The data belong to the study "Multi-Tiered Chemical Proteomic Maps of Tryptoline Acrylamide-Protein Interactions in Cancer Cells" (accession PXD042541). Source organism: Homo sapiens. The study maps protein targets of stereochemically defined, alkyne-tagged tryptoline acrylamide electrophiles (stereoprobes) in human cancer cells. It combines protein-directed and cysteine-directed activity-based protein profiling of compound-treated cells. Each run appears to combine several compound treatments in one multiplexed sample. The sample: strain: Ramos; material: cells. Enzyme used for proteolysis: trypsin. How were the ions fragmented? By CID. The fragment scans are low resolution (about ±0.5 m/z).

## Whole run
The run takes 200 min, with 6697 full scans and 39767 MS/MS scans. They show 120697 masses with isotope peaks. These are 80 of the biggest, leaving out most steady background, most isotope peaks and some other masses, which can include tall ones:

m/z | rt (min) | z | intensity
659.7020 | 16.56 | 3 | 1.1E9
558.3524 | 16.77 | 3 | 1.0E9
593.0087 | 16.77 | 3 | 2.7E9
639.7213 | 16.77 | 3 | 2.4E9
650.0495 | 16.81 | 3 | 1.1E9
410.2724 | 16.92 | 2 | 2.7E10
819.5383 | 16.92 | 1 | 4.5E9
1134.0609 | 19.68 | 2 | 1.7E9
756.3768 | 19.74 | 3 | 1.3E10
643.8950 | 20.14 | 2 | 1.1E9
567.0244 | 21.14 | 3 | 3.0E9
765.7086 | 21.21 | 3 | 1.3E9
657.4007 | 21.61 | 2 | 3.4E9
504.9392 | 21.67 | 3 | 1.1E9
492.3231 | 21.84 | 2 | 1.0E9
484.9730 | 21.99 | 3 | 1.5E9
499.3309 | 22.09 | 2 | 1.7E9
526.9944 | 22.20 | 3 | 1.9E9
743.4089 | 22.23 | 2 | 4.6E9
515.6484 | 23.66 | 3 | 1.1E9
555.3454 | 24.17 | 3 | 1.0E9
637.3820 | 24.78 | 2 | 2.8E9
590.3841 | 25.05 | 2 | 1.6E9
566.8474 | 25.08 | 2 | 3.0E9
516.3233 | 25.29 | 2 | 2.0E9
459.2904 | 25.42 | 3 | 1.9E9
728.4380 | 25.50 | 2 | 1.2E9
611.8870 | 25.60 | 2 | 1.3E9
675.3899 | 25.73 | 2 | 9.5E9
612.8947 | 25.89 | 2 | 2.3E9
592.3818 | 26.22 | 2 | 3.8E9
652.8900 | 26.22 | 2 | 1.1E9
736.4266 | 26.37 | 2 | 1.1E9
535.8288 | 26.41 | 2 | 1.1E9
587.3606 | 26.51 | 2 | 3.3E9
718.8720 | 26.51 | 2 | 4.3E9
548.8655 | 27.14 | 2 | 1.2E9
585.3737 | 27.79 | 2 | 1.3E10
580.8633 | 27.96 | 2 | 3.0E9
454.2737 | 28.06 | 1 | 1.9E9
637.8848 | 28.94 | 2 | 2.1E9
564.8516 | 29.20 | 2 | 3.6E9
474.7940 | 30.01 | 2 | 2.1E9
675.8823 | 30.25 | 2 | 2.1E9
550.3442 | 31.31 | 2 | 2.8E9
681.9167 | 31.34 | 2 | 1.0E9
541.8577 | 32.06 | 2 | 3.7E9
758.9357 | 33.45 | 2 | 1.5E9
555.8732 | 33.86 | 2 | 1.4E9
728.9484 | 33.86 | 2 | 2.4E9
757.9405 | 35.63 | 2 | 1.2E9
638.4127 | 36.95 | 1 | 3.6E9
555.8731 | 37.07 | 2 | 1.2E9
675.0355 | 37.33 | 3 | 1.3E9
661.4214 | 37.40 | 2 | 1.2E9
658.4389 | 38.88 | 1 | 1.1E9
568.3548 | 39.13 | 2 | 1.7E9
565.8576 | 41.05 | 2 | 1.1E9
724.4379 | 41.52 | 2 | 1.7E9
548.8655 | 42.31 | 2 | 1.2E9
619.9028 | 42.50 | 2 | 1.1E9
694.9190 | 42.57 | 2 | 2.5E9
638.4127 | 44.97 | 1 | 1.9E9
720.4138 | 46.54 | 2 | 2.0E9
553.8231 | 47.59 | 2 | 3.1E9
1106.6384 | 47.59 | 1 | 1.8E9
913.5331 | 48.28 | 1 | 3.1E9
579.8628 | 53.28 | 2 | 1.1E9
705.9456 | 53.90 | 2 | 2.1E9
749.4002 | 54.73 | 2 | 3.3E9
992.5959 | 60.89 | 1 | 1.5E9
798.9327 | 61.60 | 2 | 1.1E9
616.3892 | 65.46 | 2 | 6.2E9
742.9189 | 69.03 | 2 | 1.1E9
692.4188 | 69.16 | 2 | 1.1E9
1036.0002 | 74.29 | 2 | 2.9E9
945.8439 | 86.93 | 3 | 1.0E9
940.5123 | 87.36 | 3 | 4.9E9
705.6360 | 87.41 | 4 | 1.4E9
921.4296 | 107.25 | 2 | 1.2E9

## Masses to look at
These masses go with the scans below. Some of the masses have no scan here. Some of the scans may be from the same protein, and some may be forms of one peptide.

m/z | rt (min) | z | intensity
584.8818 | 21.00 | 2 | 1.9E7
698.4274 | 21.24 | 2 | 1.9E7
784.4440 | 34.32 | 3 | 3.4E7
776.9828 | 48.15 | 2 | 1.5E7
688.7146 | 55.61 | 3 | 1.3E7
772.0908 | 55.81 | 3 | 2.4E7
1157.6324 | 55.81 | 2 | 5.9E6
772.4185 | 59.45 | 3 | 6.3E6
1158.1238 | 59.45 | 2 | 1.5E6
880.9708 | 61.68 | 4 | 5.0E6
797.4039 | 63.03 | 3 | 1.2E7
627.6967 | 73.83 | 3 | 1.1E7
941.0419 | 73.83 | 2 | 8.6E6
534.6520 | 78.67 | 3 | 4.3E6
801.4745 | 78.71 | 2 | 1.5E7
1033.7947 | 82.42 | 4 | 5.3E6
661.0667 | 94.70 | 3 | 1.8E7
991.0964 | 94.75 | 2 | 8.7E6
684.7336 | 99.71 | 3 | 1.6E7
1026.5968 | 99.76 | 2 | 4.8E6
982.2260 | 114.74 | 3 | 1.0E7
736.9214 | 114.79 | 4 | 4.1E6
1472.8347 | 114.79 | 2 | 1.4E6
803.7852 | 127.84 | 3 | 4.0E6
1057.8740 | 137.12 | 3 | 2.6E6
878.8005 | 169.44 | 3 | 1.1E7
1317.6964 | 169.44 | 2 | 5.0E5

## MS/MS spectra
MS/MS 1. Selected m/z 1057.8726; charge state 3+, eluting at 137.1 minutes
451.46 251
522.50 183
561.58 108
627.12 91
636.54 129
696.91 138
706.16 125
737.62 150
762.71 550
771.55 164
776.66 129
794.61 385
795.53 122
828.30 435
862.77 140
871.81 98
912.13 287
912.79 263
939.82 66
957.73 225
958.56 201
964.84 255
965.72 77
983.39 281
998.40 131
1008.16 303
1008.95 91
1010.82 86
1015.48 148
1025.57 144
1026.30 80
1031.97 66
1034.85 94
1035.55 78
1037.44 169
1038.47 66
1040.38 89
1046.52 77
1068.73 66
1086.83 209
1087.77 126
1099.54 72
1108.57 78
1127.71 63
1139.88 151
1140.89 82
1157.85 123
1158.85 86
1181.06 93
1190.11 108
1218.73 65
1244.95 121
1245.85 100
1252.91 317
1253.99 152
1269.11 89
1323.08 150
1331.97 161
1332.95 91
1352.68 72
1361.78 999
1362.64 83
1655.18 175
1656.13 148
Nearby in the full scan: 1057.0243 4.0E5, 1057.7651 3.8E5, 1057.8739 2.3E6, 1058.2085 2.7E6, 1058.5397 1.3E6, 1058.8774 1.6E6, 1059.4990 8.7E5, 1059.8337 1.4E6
Peak assignments: y1 +K[+304.2071] 451.46 | y2 +A 522.50 | y3 +N 636.54 | y4 +T 737.62 | y5 +G 794.61 | y6 +Y 957.73 | y7 +E 1086.83 | y8 +A 1157.85 | y9 +S 1244.95 | y10 +S 1331.97 | b7 1010.82 | b9 +EI 1252.91 | b12 2+ +GTM 771.55 | b13 +I 1655.18 | b13 2+ 828.30 | b14 2+ +S 871.81 | b16 2+ +VS 964.84 | b17 2+ +S 1008.16 | b22 2+ 1269.11 | y5-H2O 776.66 | y6-H2O 939.82 | y7-H2O 1068.73 | b12-H2O 2+ 762.71 | b14-H2O 2+ 862.77 | b15-H2O 2+ 912.13 | b18-H2O 2+ 1034.85 | b20-H2O 2+ 1181.06 | b8 or y8-H2O 1139.88 | y5 isotope 795.53 | y7 isotope 1087.77 | y8 isotope 1158.85 | y9 isotope 1245.85 | b9 isotope 1253.99 | y10 isotope 1332.95 | b13 isotope 1656.13
Assignment: [+304.2071]-AVSEMSTEIGTMISVSSAEYGTNAK[+304.2071], almost certain
Protein: Protein PRRC2C (PRRC2C, Q9Y520)

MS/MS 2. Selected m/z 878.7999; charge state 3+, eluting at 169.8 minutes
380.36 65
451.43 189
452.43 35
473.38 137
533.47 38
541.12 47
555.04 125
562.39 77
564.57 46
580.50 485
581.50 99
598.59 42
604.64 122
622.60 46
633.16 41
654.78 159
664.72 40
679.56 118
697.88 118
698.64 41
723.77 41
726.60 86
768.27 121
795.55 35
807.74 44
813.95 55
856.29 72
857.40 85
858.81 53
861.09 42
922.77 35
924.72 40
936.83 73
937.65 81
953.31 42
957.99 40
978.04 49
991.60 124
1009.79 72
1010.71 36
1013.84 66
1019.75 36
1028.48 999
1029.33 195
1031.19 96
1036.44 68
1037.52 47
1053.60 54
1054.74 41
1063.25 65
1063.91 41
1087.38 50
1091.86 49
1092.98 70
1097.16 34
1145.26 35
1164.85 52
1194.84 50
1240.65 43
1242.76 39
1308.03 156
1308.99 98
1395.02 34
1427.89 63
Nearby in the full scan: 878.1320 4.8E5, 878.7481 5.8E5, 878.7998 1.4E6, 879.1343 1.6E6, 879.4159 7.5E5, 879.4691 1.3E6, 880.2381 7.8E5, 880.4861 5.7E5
Peak assignments: y1 +K[+304.2071] 451.43 | y2 +E 580.50 | y3 +V 679.56 | y4 +Q 807.74 | y5 +D 922.77 | y6 +S 1009.79 | y8 +C[+57.0215]A 1240.65 | y9 2+ +S 664.72 | b5 936.83 | b7 +EE 1194.84 | b8 +I 1308.03 | b8 2+ 654.78 | b9 +S 1395.02 | b9 2+ 697.88 | b12 2+ +C[+57.0215]AS 857.40 | b15 2+ +DQV 1028.48 | y6-H2O 991.60 | y1 isotope 452.43 | y2 isotope 581.50 | y6 isotope 1010.71 | b8 isotope 1308.99
Assignment: [+304.2071]-LLEYIEEISC[+57.0215]ASDQVEK[+304.2071], almost certain
Protein: Hyaluronan mediated motility receptor (HMMR, O75330)

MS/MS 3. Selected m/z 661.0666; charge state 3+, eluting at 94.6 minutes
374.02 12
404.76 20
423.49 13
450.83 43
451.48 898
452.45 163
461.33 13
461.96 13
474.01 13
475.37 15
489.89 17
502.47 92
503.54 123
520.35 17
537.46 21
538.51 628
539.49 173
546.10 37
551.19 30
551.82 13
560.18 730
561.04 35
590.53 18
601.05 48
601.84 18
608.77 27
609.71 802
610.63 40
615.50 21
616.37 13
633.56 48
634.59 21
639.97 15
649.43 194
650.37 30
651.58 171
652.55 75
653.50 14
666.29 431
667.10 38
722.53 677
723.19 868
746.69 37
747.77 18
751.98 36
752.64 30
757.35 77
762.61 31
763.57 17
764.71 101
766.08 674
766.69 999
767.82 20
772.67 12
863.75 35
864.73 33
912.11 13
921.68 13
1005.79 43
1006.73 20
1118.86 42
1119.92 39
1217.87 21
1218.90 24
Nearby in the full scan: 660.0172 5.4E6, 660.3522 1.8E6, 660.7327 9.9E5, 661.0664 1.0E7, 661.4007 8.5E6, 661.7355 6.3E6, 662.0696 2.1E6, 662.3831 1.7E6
Peak assignments: y1 +K[+304.2071] 451.48 | y2 +S 538.51 | y3 +L 651.58 | y4 +I 764.71 | y5 +V 863.75 | y7 2+ +NI 546.10 | b4 762.61 | b6 +EN 1005.79 | b6 2+ 503.54 | b7 +I 1118.86 | b7 2+ 560.18 | b8 +V 1217.87 | b8 2+ 609.71 | b9 2+ +I 666.29 | b10 2+ +L 722.53 | b11 2+ +S 766.08 | y4-H2O 746.69 | b2-H2O 502.47 | b3-H2O 615.50 | y1 isotope 452.45 | y2 isotope 539.49 | y3 isotope 652.55 | y4-H2O isotope 747.77 | b4 isotope 763.57 | b6 isotope 1006.73
Assignment: [+304.2071]-QSLEENIVILSK[+304.2071], almost certain
Protein: Hyaluronan mediated motility receptor (HMMR, O75330)

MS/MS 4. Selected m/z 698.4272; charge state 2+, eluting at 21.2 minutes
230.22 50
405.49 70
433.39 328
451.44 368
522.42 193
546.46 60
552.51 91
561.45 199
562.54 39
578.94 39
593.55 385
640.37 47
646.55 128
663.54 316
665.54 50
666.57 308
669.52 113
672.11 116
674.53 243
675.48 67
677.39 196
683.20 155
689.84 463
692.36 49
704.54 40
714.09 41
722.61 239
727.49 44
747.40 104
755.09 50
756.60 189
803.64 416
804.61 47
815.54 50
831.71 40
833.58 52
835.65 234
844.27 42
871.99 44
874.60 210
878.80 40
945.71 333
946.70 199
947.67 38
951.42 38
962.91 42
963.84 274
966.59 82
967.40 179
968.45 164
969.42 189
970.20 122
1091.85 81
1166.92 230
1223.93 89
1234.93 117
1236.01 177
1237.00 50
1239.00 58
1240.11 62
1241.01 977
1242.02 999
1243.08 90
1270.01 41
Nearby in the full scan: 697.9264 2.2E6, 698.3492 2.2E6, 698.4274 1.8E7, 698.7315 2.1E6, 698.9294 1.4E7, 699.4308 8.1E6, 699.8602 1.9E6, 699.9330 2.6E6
Peak assignments: y1 +K[+304.2071] 451.44 | y2 +A 522.42 | y3 +A 593.55 | y4 +E 722.61 | y5 +L 835.65 | y6 +Q 963.84 | b1 +[+304.2071]-Q 433.39 | b2 +Q 561.45 | b3 +L 674.53 | b4 +E 803.64 | b5 +A 874.60 | b6 +A 945.71 | y4-H2O 704.54 | a1 405.49 | a3 646.55 | parent-H2O 2+ 689.84 | b2 isotope 562.54 | b3 isotope 675.48 | b4 isotope 804.61
Assignment: [+304.2071]-QQLEAAK[+304.2071], almost certain
Protein: Ankyrin repeat and MYND domain-containing protein 2 (ANKMY2, Q8IV38)

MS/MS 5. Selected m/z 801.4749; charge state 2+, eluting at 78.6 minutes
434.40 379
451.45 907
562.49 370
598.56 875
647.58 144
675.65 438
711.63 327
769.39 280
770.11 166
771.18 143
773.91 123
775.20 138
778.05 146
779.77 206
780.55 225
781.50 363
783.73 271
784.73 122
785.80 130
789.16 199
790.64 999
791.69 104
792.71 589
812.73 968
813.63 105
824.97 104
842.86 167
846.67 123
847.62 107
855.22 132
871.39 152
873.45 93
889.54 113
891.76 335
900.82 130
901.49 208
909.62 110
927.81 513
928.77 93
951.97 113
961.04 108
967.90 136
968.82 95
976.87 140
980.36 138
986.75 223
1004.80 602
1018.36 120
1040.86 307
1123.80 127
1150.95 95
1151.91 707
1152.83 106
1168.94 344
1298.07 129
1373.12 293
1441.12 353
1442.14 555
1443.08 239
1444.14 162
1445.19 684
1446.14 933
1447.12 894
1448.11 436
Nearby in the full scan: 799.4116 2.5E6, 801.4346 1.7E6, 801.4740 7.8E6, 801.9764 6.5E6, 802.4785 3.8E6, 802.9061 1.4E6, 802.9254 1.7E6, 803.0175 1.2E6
Peak assignments: y1 +K[+304.2071] 451.45 | y2 +F 598.56 | y3 +L 711.63 | y4 +T 812.73 | y5 +D 927.81 | y6 +I 1040.86 | y7 +Q 1168.94 | b1 +[+304.2071]-E 434.40 | b2 +Q 562.49 | b3 +I 675.65 | b4 +D 790.64 | b5 +T 891.76 | b6 +L 1004.80 | b7 +F 1151.91 | b6-H2O 986.75 | a3 647.58 | a7 1123.80 | parent-H2O 2+ 792.71 | b4 isotope 791.69 | y4 isotope 813.63 | y5 isotope 928.77 | b7 isotope 1152.83
Assignment: [+304.2071]-EQIDTLFK[+304.2071], almost certain
Protein: CCAAT/enhancer-binding protein zeta (CEBPZ, Q03701)

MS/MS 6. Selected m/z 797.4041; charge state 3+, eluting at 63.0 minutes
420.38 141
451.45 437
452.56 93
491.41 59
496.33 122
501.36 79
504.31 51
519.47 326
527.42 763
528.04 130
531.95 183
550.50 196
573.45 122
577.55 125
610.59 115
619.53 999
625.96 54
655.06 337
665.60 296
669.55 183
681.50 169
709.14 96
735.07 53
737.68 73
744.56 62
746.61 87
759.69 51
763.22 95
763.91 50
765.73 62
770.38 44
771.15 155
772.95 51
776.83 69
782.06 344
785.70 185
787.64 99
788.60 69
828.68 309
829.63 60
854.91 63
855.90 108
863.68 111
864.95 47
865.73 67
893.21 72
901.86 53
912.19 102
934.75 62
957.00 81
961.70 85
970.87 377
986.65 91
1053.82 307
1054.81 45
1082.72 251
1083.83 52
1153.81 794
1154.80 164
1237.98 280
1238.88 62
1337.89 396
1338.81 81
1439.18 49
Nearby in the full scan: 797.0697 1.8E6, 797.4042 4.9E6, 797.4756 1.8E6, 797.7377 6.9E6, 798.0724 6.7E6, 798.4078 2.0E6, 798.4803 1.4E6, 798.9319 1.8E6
Peak assignments: y1 +K[+304.2071] 451.45 | y2 +V 550.50 | y3 +D 665.60 | y4 +Y 828.68 | y7 +PGA 1053.82 | y7 2+ 527.42 | y9 +PS 1237.98 | y9 2+ 619.53 | y10 2+ +A 655.06 | y11 2+ +C[+57.0215] 735.07 | y14 2+ +PSG 855.90 | b3 +[+304.2071]-FND 681.50 | b5 +PS 865.73 | b7 +GC[+57.0215] 1082.72 | b8 +A 1153.81 | b8 2+ 577.55 | b9 2+ +P 625.96 | b10 +S 1337.89 | b10 2+ 669.55 | b12 2+ +PG 746.61 | b13 2+ +A 782.06 | b14 2+ +Y 863.68 | b16 2+ +DV 970.87 | y9-H2O 2+ 610.59 | b11-H2O 2+ 709.14 | b12-H2O 2+ 737.68 | b15-H2O 2+ 912.19 | y4 isotope 829.63 | y7 isotope 1054.81 | b7 isotope 1083.83 | b8 isotope 1154.80 | y9 isotope 1238.88 | b10 isotope 1338.81
Assignment: [+304.2071]-FNDPSGC[+57.0215]APSPGAYDVK[+304.2071], almost certain
Protein: Hyaluronan mediated motility receptor (HMMR, O75330)

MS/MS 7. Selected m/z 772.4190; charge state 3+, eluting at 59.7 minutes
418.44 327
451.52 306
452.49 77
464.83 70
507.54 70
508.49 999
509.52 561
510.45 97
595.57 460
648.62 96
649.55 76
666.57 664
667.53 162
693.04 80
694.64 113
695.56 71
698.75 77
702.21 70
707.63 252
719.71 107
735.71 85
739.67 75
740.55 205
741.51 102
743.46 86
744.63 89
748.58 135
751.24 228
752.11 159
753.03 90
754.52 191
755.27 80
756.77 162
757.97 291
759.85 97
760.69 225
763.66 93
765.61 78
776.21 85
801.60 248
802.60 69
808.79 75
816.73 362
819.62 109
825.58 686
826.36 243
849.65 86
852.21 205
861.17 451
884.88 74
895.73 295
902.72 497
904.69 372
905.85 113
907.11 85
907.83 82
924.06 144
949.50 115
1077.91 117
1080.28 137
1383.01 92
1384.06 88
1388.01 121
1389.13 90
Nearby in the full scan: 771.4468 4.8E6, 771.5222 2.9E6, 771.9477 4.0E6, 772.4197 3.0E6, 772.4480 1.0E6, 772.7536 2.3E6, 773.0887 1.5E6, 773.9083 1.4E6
Peak assignments: y1 +K[+304.2071] 451.52 | y2 +G 508.49 | y3 +S 595.57 | y4 +A 666.57 | y5 +V 765.61 | y6 2+ +Y 464.83 | y11 2+ 707.63 | y12 2+ +T 757.97 | y16 2+ 949.50 | b1 +[+304.2071]-L 418.44 | b5 801.60 | b6 +T 902.72 | b11 2+ 694.64 | b12 2+ +Y 776.21 | b13 2+ +V 825.58 | b14 2+ +A 861.17 | b15 2+ +S 904.69 | y4-H2O 648.62 | y5-NH3 748.58 | b13-H2O 2+ 816.73 | b14-H2O 2+ 852.21 | b15-H2O 2+ 895.73 | b16-H2O 2+ 924.06 | y1 isotope 452.49 | y4 isotope 667.53 | b5 isotope 802.60
Assignment: [+304.2071]-LPSAQTPN[+0.9840]GTDYVASGK[+304.2071], highly likely
Protein: Protein PRRC2C (PRRC2C, Q9Y520)

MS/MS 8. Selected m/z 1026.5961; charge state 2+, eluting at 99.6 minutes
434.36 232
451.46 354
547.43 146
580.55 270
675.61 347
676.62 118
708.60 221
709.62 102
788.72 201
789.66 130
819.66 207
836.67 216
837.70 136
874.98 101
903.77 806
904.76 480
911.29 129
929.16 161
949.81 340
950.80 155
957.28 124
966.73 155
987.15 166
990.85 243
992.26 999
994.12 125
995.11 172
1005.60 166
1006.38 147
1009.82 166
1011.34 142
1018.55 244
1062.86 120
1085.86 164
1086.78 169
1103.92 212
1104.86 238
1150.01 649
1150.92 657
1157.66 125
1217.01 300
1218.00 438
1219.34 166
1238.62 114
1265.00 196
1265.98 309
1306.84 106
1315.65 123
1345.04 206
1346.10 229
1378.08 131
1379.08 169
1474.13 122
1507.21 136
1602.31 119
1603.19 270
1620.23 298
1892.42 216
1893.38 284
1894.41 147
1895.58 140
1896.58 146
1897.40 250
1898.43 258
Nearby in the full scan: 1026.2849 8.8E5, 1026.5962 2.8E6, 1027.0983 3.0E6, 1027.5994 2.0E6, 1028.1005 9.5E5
Peak assignments: y1 +K[+304.2071] 451.46 | y2 +E 580.55 | y3 +Q 708.60 | y4 +Q 836.67 | y5 +L 949.81 | y6 +L 1062.86 | y7 +S 1150.01 | y8 +D 1265.00 | y9 +I 1378.08 | b1 +[+304.2071]-E 434.36 | b2 +L 547.43 | b3 +Q 675.61 | b4 +I 788.72 | b5 +D 903.77 | b6 +S 990.85 | b7 +L 1103.92 | b8 +L 1217.01 | b9 +Q 1345.04 | y4-NH3 819.66 | b7-H2O 1085.86 | b7-NH3 1086.78 | b3 isotope 676.62 | y3 isotope 709.62 | b4 isotope 789.66 | y4 isotope 837.70 | b5 isotope 904.76 | y5 isotope 950.80
Assignment: [+304.2071]-ELQIDSLLQQEK[+304.2071], almost certain
Protein: Hyaluronan mediated motility receptor (HMMR, O75330)

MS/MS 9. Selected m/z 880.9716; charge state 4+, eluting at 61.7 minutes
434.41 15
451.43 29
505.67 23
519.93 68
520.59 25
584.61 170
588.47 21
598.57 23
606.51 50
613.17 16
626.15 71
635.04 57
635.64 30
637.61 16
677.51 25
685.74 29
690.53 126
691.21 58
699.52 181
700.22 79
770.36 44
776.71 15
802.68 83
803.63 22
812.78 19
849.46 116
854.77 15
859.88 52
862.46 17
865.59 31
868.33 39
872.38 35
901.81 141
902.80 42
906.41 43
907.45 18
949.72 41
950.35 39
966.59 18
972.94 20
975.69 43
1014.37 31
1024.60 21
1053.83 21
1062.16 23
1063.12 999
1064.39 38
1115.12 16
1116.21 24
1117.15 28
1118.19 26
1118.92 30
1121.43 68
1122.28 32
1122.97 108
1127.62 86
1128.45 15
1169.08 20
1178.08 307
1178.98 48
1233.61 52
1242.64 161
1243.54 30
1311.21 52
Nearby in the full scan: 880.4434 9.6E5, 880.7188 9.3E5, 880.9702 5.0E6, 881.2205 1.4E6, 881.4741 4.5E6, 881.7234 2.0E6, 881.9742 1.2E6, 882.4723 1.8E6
Peak assignments: y1 +K[+304.2071] 451.43 | y2 +F 598.57 | y14 2+ 906.41 | y15 2+ +S 949.72 | y16 2+ +E 1014.37 | y19 2+ +TEP 1178.08 | b3 +[+304.2071]-EAT 606.51 | b5 +PV 802.68 | b6 +V 901.81 | b8 2+ +HE 584.61 | b10 2+ +TE 699.52 | b3-H2O 588.47 | b10-H2O 2+ 690.53 | b5 isotope 803.63 | b6 isotope 902.80
Assignment: [+304.2071]-EATPVVHETEPESGSQPRPAVLSGYFK[+304.2071], almost certain
Protein: Protein PRRC2C (PRRC2C, Q9Y520)

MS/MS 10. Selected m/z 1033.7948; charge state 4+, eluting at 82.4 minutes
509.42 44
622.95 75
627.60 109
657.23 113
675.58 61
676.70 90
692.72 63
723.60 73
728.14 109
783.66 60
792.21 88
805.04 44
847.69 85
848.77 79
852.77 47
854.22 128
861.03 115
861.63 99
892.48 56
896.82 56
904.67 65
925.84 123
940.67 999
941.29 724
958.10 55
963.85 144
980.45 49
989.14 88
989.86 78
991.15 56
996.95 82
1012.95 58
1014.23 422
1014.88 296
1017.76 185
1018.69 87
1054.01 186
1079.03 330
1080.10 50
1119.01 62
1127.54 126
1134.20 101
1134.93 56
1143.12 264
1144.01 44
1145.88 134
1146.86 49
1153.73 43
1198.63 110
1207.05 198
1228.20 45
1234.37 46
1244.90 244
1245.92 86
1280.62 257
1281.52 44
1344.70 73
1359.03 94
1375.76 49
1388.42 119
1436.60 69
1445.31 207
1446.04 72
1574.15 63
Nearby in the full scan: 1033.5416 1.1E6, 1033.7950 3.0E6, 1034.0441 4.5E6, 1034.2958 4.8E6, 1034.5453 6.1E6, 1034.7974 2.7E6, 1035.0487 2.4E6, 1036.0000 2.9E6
Peak assignments: y3 +EK[+304.2071]K[+304.2071] 1012.95 | y6 2+ +GDQ 657.23 | y7 2+ +A 692.72 | y8 2+ +A 728.14 | y9 2+ +Q 792.21 | y11 2+ +SL 892.48 | y12 2+ +P 940.67 | y13 2+ +F 1014.23 | y14 2+ +E 1079.03 | y15 2+ +Q 1143.12 | y16 2+ +Q 1207.05 | y17 2+ +F 1280.62 | y17 3+ 854.22 | y18 2+ +Q 1344.70 | y18 3+ 896.82 | y20 3+ +NS 963.85 | y21 3+ +V 996.95 | y29 3+ 1234.37 | b4 675.58 | b6 +GD 847.69 | b7 +G 904.67 | b8 +I 1017.76 | b9 +Q 1145.88 | b10 +V 1244.90 | b11 +N 1359.03 | b12 +S 1446.04 | b13 +Q 1574.15 | b16 2+ +FQQ 989.14 | b17 2+ +E 1054.01 | b18 2+ +F 1127.54 | b8 isotope 1018.69 | b9 isotope 1146.86 | b10 isotope 1245.92
Assignment: [+304.2071]-QGGQGDGIQVNSQFQQEFPSLQAAGDQEK[+304.2071]K[+304.2071], almost certain
Protein: Protein PRRC2C (PRRC2C, Q9Y520)

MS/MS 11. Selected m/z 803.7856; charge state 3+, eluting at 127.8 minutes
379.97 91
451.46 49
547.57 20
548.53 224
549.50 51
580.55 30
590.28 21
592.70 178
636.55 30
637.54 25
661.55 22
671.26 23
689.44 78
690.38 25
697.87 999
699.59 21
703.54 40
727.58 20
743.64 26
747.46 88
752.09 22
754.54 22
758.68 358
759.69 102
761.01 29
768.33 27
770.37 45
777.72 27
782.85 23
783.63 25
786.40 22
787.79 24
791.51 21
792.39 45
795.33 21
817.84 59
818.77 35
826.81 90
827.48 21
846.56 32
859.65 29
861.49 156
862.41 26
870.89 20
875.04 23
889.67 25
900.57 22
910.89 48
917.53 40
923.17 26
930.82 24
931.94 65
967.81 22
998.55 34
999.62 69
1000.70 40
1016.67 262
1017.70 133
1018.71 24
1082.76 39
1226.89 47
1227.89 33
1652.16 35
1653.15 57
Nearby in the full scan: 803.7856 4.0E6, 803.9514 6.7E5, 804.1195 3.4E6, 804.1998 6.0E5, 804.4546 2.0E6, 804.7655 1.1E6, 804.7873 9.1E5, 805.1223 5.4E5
Peak assignments: y1 +K[+304.2071] 451.46 | y2 +P 548.53 | y3 +L 661.55 | y4 +P 758.68 | y4 2+ 379.97 | y8 2+ 592.70 | y10 2+ +PL 697.87 | y11 2+ +V 747.46 | y13 2+ +NN 861.49 | y14 2+ +V 910.89 | b5 590.28 | b6 +V 689.44 | b8 +NN 917.53 | b9 +V 1016.67 | b11 +PL 1226.89 | b15 2+ 826.81 | b16 2+ +P 875.04 | b8-NH3 900.57 | b9-H2O 998.55 | b9-NH3 999.62 | b14-H2O 2+ 761.01 | y2 isotope 549.50 | b6 isotope 690.38 | y4 isotope 759.69 | b9-NH3 isotope 1000.70 | b11 isotope 1227.89
Assignment: MEDTLVNNVPLPNTLPLPK[+304.2071], almost certain
Protein: Protein PRRC2C (PRRC2C, Q9Y520)

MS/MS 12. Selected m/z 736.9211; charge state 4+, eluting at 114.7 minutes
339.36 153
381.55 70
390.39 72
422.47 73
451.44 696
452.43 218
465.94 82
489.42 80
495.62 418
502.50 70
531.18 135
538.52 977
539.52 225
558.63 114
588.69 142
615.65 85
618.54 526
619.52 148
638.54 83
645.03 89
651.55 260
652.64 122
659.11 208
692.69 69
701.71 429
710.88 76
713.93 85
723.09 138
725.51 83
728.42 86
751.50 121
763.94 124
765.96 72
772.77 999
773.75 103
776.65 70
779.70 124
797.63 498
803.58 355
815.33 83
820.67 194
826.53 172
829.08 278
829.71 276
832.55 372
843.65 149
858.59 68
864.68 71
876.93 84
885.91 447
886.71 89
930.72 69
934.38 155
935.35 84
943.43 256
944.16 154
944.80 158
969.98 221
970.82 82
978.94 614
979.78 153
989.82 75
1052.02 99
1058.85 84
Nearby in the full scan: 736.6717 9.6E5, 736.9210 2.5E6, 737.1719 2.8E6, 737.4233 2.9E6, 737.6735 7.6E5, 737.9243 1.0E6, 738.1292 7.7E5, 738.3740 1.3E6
Peak assignments: y1 +K[+304.2071] 451.44 | y2 +S 538.52 | y3 +L 651.55 | y4 +Q 779.70 | y6 +PI 989.82 | y6 2+ 495.62 | y7 2+ +A 531.18 | y8 2+ +D 588.69 | y9 2+ +L 645.03 | y10 2+ +L 701.71 | y12 2+ +QV 815.33 | y13 2+ +S 858.59 | y15 2+ +GN 944.16 | y17 2+ +SQ 1052.02 | b2 +[+304.2071]-LA 489.42 | b3 +E 618.54 | b5 +PQ 843.65 | b5 2+ 422.47 | b6 +S 930.72 | b7 +Q 1058.85 | b11 2+ 723.09 | b12 2+ +V 772.77 | b13 2+ +L 829.08 | b14 2+ +L 885.91 | b15 2+ +D 943.43 | b16 2+ +A 978.94 | b5-NH3 826.53 | y1 isotope 452.43 | y2 isotope 539.52 | b3 isotope 619.52 | y3 isotope 652.64
Assignment: [+304.2071]-LAEPQSQGNSQVLLDAPIQLSK[+304.2071], almost certain
Protein: ATP-binding cassette sub-family F member 3 (ABCF3, Q9NUQ8)

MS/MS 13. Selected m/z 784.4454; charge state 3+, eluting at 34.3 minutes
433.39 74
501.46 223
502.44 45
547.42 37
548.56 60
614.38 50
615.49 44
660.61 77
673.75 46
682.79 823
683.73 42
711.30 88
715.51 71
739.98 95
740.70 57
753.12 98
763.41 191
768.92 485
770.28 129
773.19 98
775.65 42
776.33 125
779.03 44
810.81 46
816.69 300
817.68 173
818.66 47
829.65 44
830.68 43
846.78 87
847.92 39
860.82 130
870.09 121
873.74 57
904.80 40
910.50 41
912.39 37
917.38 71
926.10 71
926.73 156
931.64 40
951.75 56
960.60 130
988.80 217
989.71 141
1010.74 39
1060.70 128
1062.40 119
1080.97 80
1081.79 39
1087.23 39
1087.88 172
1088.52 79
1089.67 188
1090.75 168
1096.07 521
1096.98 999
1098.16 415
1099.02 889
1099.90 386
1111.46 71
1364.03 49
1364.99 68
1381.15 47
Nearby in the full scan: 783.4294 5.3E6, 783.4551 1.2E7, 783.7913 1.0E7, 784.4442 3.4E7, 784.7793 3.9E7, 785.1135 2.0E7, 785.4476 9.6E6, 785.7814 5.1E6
Peak assignments: y5 501.46 | y7 +TL 715.51 | y8 +T 816.69 | y9 +D 931.64 | y10 +K[+304.2071] 1364.03 | y10 2+ 682.79 | y11 2+ +D 739.98 | y13 2+ +NV 846.78 | b1 +[+304.2071]-Q 433.39 | b2 +N 547.42 | b3 +L 660.61 | b5 +NV 873.74 | b6 +D 988.80 | b7 2+ +K[+304.2071] 711.30 | b8 2+ +D 768.92 | b10-H2O 2+ 860.82 | y5 isotope 502.44 | y8 isotope 817.68 | b6 isotope 989.71
Assignment: [+304.2071]-QNLNVDK[+304.2071]DTTLPASAR, almost certain
Protein: Hyaluronan mediated motility receptor (HMMR, O75330)

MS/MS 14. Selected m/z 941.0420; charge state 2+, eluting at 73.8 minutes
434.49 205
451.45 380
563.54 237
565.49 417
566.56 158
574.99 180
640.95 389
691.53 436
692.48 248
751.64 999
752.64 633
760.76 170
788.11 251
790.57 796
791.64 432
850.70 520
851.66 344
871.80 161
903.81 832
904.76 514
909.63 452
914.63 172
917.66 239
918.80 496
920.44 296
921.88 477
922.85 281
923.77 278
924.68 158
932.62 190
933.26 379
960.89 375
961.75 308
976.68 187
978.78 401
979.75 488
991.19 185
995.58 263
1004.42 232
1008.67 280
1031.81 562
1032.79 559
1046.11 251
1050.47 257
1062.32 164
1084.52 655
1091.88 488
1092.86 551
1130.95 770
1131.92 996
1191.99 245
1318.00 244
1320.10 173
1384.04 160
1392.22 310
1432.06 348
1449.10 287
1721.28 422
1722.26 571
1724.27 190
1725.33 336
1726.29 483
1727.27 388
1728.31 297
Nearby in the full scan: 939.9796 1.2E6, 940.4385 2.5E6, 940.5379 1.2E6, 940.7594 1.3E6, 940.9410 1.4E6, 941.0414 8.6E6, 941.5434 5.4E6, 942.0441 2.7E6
Peak assignments: y1 +K[+304.2071] 451.45 | y2 +N 565.49 | y3 +W 751.64 | y4 +V 850.70 | y5 +Q 978.78 | y6 +I 1091.88 | b1 +[+304.2071]-E 434.49 | b2 +E 563.54 | b3 +Q 691.53 | b4 +V 790.57 | b5 +I 903.81 | b6 +Q 1031.81 | b7 +V 1130.95 | y2 isotope 566.56 | b3 isotope 692.48 | y3 isotope 752.64 | b4 isotope 791.64 | y4 isotope 851.66 | b5 isotope 904.76
Assignment: [+304.2071]-EEQVIQVWNK[+304.2071], almost certain
Protein: Protein PRRC2C (PRRC2C, Q9Y520)

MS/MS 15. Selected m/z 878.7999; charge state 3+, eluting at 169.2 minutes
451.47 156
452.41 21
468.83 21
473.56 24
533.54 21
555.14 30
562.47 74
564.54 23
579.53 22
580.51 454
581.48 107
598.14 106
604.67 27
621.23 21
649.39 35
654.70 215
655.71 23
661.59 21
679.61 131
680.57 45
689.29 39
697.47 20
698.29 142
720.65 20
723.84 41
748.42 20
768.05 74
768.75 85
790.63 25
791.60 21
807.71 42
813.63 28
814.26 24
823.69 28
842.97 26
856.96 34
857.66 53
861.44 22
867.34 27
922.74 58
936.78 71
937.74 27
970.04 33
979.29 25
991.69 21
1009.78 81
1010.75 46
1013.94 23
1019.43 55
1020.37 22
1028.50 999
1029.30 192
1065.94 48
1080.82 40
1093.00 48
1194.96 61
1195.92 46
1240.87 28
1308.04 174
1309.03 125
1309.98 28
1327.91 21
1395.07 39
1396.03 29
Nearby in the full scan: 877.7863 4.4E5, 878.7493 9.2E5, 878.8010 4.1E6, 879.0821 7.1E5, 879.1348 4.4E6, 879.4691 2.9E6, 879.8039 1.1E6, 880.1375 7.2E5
The same precursor as scan 2. The peaks in common include scan 2's b15 2+, y1, y2, y3, y4, y5, y6 and y8.
Peak assignments: y1 +K[+304.2071] 451.47 | y2 +E 580.51 | y3 +V 679.61 | y4 +Q 807.71 | y5 +D 922.74 | y6 +S 1009.78 | y7 +A 1080.82 | y8 +C[+57.0215] 1240.87 | y8 2+ 621.23 | y9 +S 1327.91 | b4 823.69 | b5 +I 936.78 | b6 +E 1065.94 | b7 +E 1194.96 | b7 2+ 598.14 | b8 +I 1308.04 | b8 2+ 654.70 | b9 +S 1395.07 | b9 2+ 698.29 | b11 2+ +C[+57.0215]A 813.63 | b15 2+ 1028.50 | y3-H2O 661.59 | y4-NH3 790.63 | y6-H2O 991.69 | y1 isotope 452.41 | y2 isotope 581.48 | y3 isotope 680.57 | b5 isotope 937.74 | y6 isotope 1010.75 | b7 isotope 1195.92 | b8 isotope 1309.03 | b9 isotope 1396.03
Assignment: [+304.2071]-LLEYIEEISC[+57.0215]ASDQVEK[+304.2071], almost certain
Protein: Hyaluronan mediated motility receptor (HMMR, O75330)

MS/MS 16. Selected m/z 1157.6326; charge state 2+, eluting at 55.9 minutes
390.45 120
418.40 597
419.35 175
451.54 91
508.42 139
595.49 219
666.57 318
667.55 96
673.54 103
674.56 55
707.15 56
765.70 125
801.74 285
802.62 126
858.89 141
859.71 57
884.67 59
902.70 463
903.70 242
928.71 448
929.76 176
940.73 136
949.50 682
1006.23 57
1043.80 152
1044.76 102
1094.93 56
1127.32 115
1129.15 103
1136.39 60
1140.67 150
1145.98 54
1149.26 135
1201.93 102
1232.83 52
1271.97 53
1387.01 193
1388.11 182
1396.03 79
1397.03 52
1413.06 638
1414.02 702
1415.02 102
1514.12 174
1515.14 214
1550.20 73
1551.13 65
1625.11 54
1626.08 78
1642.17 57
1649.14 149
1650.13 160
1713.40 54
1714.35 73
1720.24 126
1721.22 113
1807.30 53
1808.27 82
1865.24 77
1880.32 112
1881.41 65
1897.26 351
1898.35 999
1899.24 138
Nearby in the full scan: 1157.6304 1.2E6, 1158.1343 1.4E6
Relative to scan 7, the neutral mass is about 0.98 Da lighter. Shared peaks include that scan's b5, b6, y1, y2, y3, y4, y5 and y11 2+.
Peak assignments: y1 +K[+304.2071] 451.54 | y2 +G 508.42 | y3 +S 595.49 | y4 +A 666.57 | y5 +V 765.70 | y6 +Y 928.71 | y7 +D 1043.80 | y9 +GT 1201.93 | y11 +PN 1413.06 | y11 2+ 707.15 | y12 +T 1514.12 | y13 +Q 1642.17 | y16 +PSA 1897.26 | b1 +[+304.2071]-L 418.40 | b4 +PSA 673.54 | b5 +Q 801.74 | b6 +T 902.70 | b10 1271.97 | b11 +D 1387.01 | b12 +Y 1550.20 | b13 +V 1649.14 | b14 +A 1720.24 | b15 +S 1807.30 | y11-NH3 1396.03 | y13-NH3 1625.11 | b6-H2O 884.67 | a1 390.45 | b1 isotope 419.35 | y4 isotope 667.55 | b4 isotope 674.56 | b5 isotope 802.62 | b6 isotope 903.70 | y6 isotope 929.76 | y7 isotope 1044.76 | b11 isotope 1388.11 | y11-NH3 isotope 1397.03 | y11 isotope 1414.02 | b12 isotope 1551.13 | b13 isotope 1650.13 | b14 isotope 1721.22
Assignment: [+304.2071]-LPSAQTPNGTDYVASGK[+304.2071], almost certain
Protein: Protein PRRC2C (PRRC2C, Q9Y520)

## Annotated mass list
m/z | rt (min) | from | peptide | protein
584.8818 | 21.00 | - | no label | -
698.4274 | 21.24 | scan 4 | [+304.2071]-QQLEAAK[+304.2071] | ANKMY2
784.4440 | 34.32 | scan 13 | [+304.2071]-QNLNVDK[+304.2071]DTTLPASAR | HMMR
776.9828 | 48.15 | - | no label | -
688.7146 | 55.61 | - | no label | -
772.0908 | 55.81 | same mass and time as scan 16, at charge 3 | [+304.2071]-LPSAQTPNGTDYVASGK[+304.2071] | PRRC2C
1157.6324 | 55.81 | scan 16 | [+304.2071]-LPSAQTPNGTDYVASGK[+304.2071] | PRRC2C
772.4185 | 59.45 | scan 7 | [+304.2071]-LPSAQTPN[+0.9840]GTDYVASGK[+304.2071] | PRRC2C
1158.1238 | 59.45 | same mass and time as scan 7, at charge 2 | [+304.2071]-LPSAQTPN[+0.9840]GTDYVASGK[+304.2071] | PRRC2C
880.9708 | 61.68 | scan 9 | [+304.2071]-EATPVVHETEPESGSQPRPAVLSGYFK[+304.2071] | PRRC2C
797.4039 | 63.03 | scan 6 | [+304.2071]-FNDPSGC[+57.0215]APSPGAYDVK[+304.2071] | HMMR
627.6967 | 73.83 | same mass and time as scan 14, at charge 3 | [+304.2071]-EEQVIQVWNK[+304.2071] | PRRC2C
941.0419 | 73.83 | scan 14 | [+304.2071]-EEQVIQVWNK[+304.2071] | PRRC2C
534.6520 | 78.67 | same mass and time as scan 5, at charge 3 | [+304.2071]-EQIDTLFK[+304.2071] | CEBPZ
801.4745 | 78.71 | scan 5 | [+304.2071]-EQIDTLFK[+304.2071] | CEBPZ
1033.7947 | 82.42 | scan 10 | [+304.2071]-QGGQGDGIQVNSQFQQEFPSLQAAGDQEK[+304.2071]K[+304.2071] | PRRC2C
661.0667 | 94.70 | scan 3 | [+304.2071]-QSLEENIVILSK[+304.2071] | HMMR
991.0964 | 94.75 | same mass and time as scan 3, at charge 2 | [+304.2071]-QSLEENIVILSK[+304.2071] | HMMR
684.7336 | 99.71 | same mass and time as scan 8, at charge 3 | [+304.2071]-ELQIDSLLQQEK[+304.2071] | HMMR
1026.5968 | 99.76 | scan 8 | [+304.2071]-ELQIDSLLQQEK[+304.2071] | HMMR
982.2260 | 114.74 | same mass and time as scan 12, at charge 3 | [+304.2071]-LAEPQSQGNSQVLLDAPIQLSK[+304.2071] | ABCF3
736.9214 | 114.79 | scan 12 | [+304.2071]-LAEPQSQGNSQVLLDAPIQLSK[+304.2071] | ABCF3
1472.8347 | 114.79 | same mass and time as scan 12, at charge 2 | [+304.2071]-LAEPQSQGNSQVLLDAPIQLSK[+304.2071] | ABCF3
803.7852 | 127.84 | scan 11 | MEDTLVNNVPLPNTLPLPK[+304.2071] | PRRC2C
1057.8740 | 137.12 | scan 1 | [+304.2071]-AVSEMSTEIGTMISVSSAEYGTNAK[+304.2071] | PRRC2C
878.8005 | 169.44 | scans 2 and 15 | [+304.2071]-LLEYIEEISC[+57.0215]ASDQVEK[+304.2071] | HMMR
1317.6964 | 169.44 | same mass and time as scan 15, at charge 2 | [+304.2071]-LLEYIEEISC[+57.0215]ASDQVEK[+304.2071] | HMMR

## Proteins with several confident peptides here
- Scans 1, 7, 9, 10, 11, 14 and 16: 6 peptides of Protein PRRC2C (PRRC2C, Q9Y520). These scans cover residues 126-155, 639-665, 1702-1711, 1960-1976, 2160-2184 and 2208-2226 of its 2896 residues.
- Scans 2, 3, 6, 8, 13 and 15: 5 peptides of Hyaluronan mediated motility receptor (HMMR, O75330). These scans cover residues 11-27, 52-67, 233-249, 273-284 and 339-350 of its 724 residues.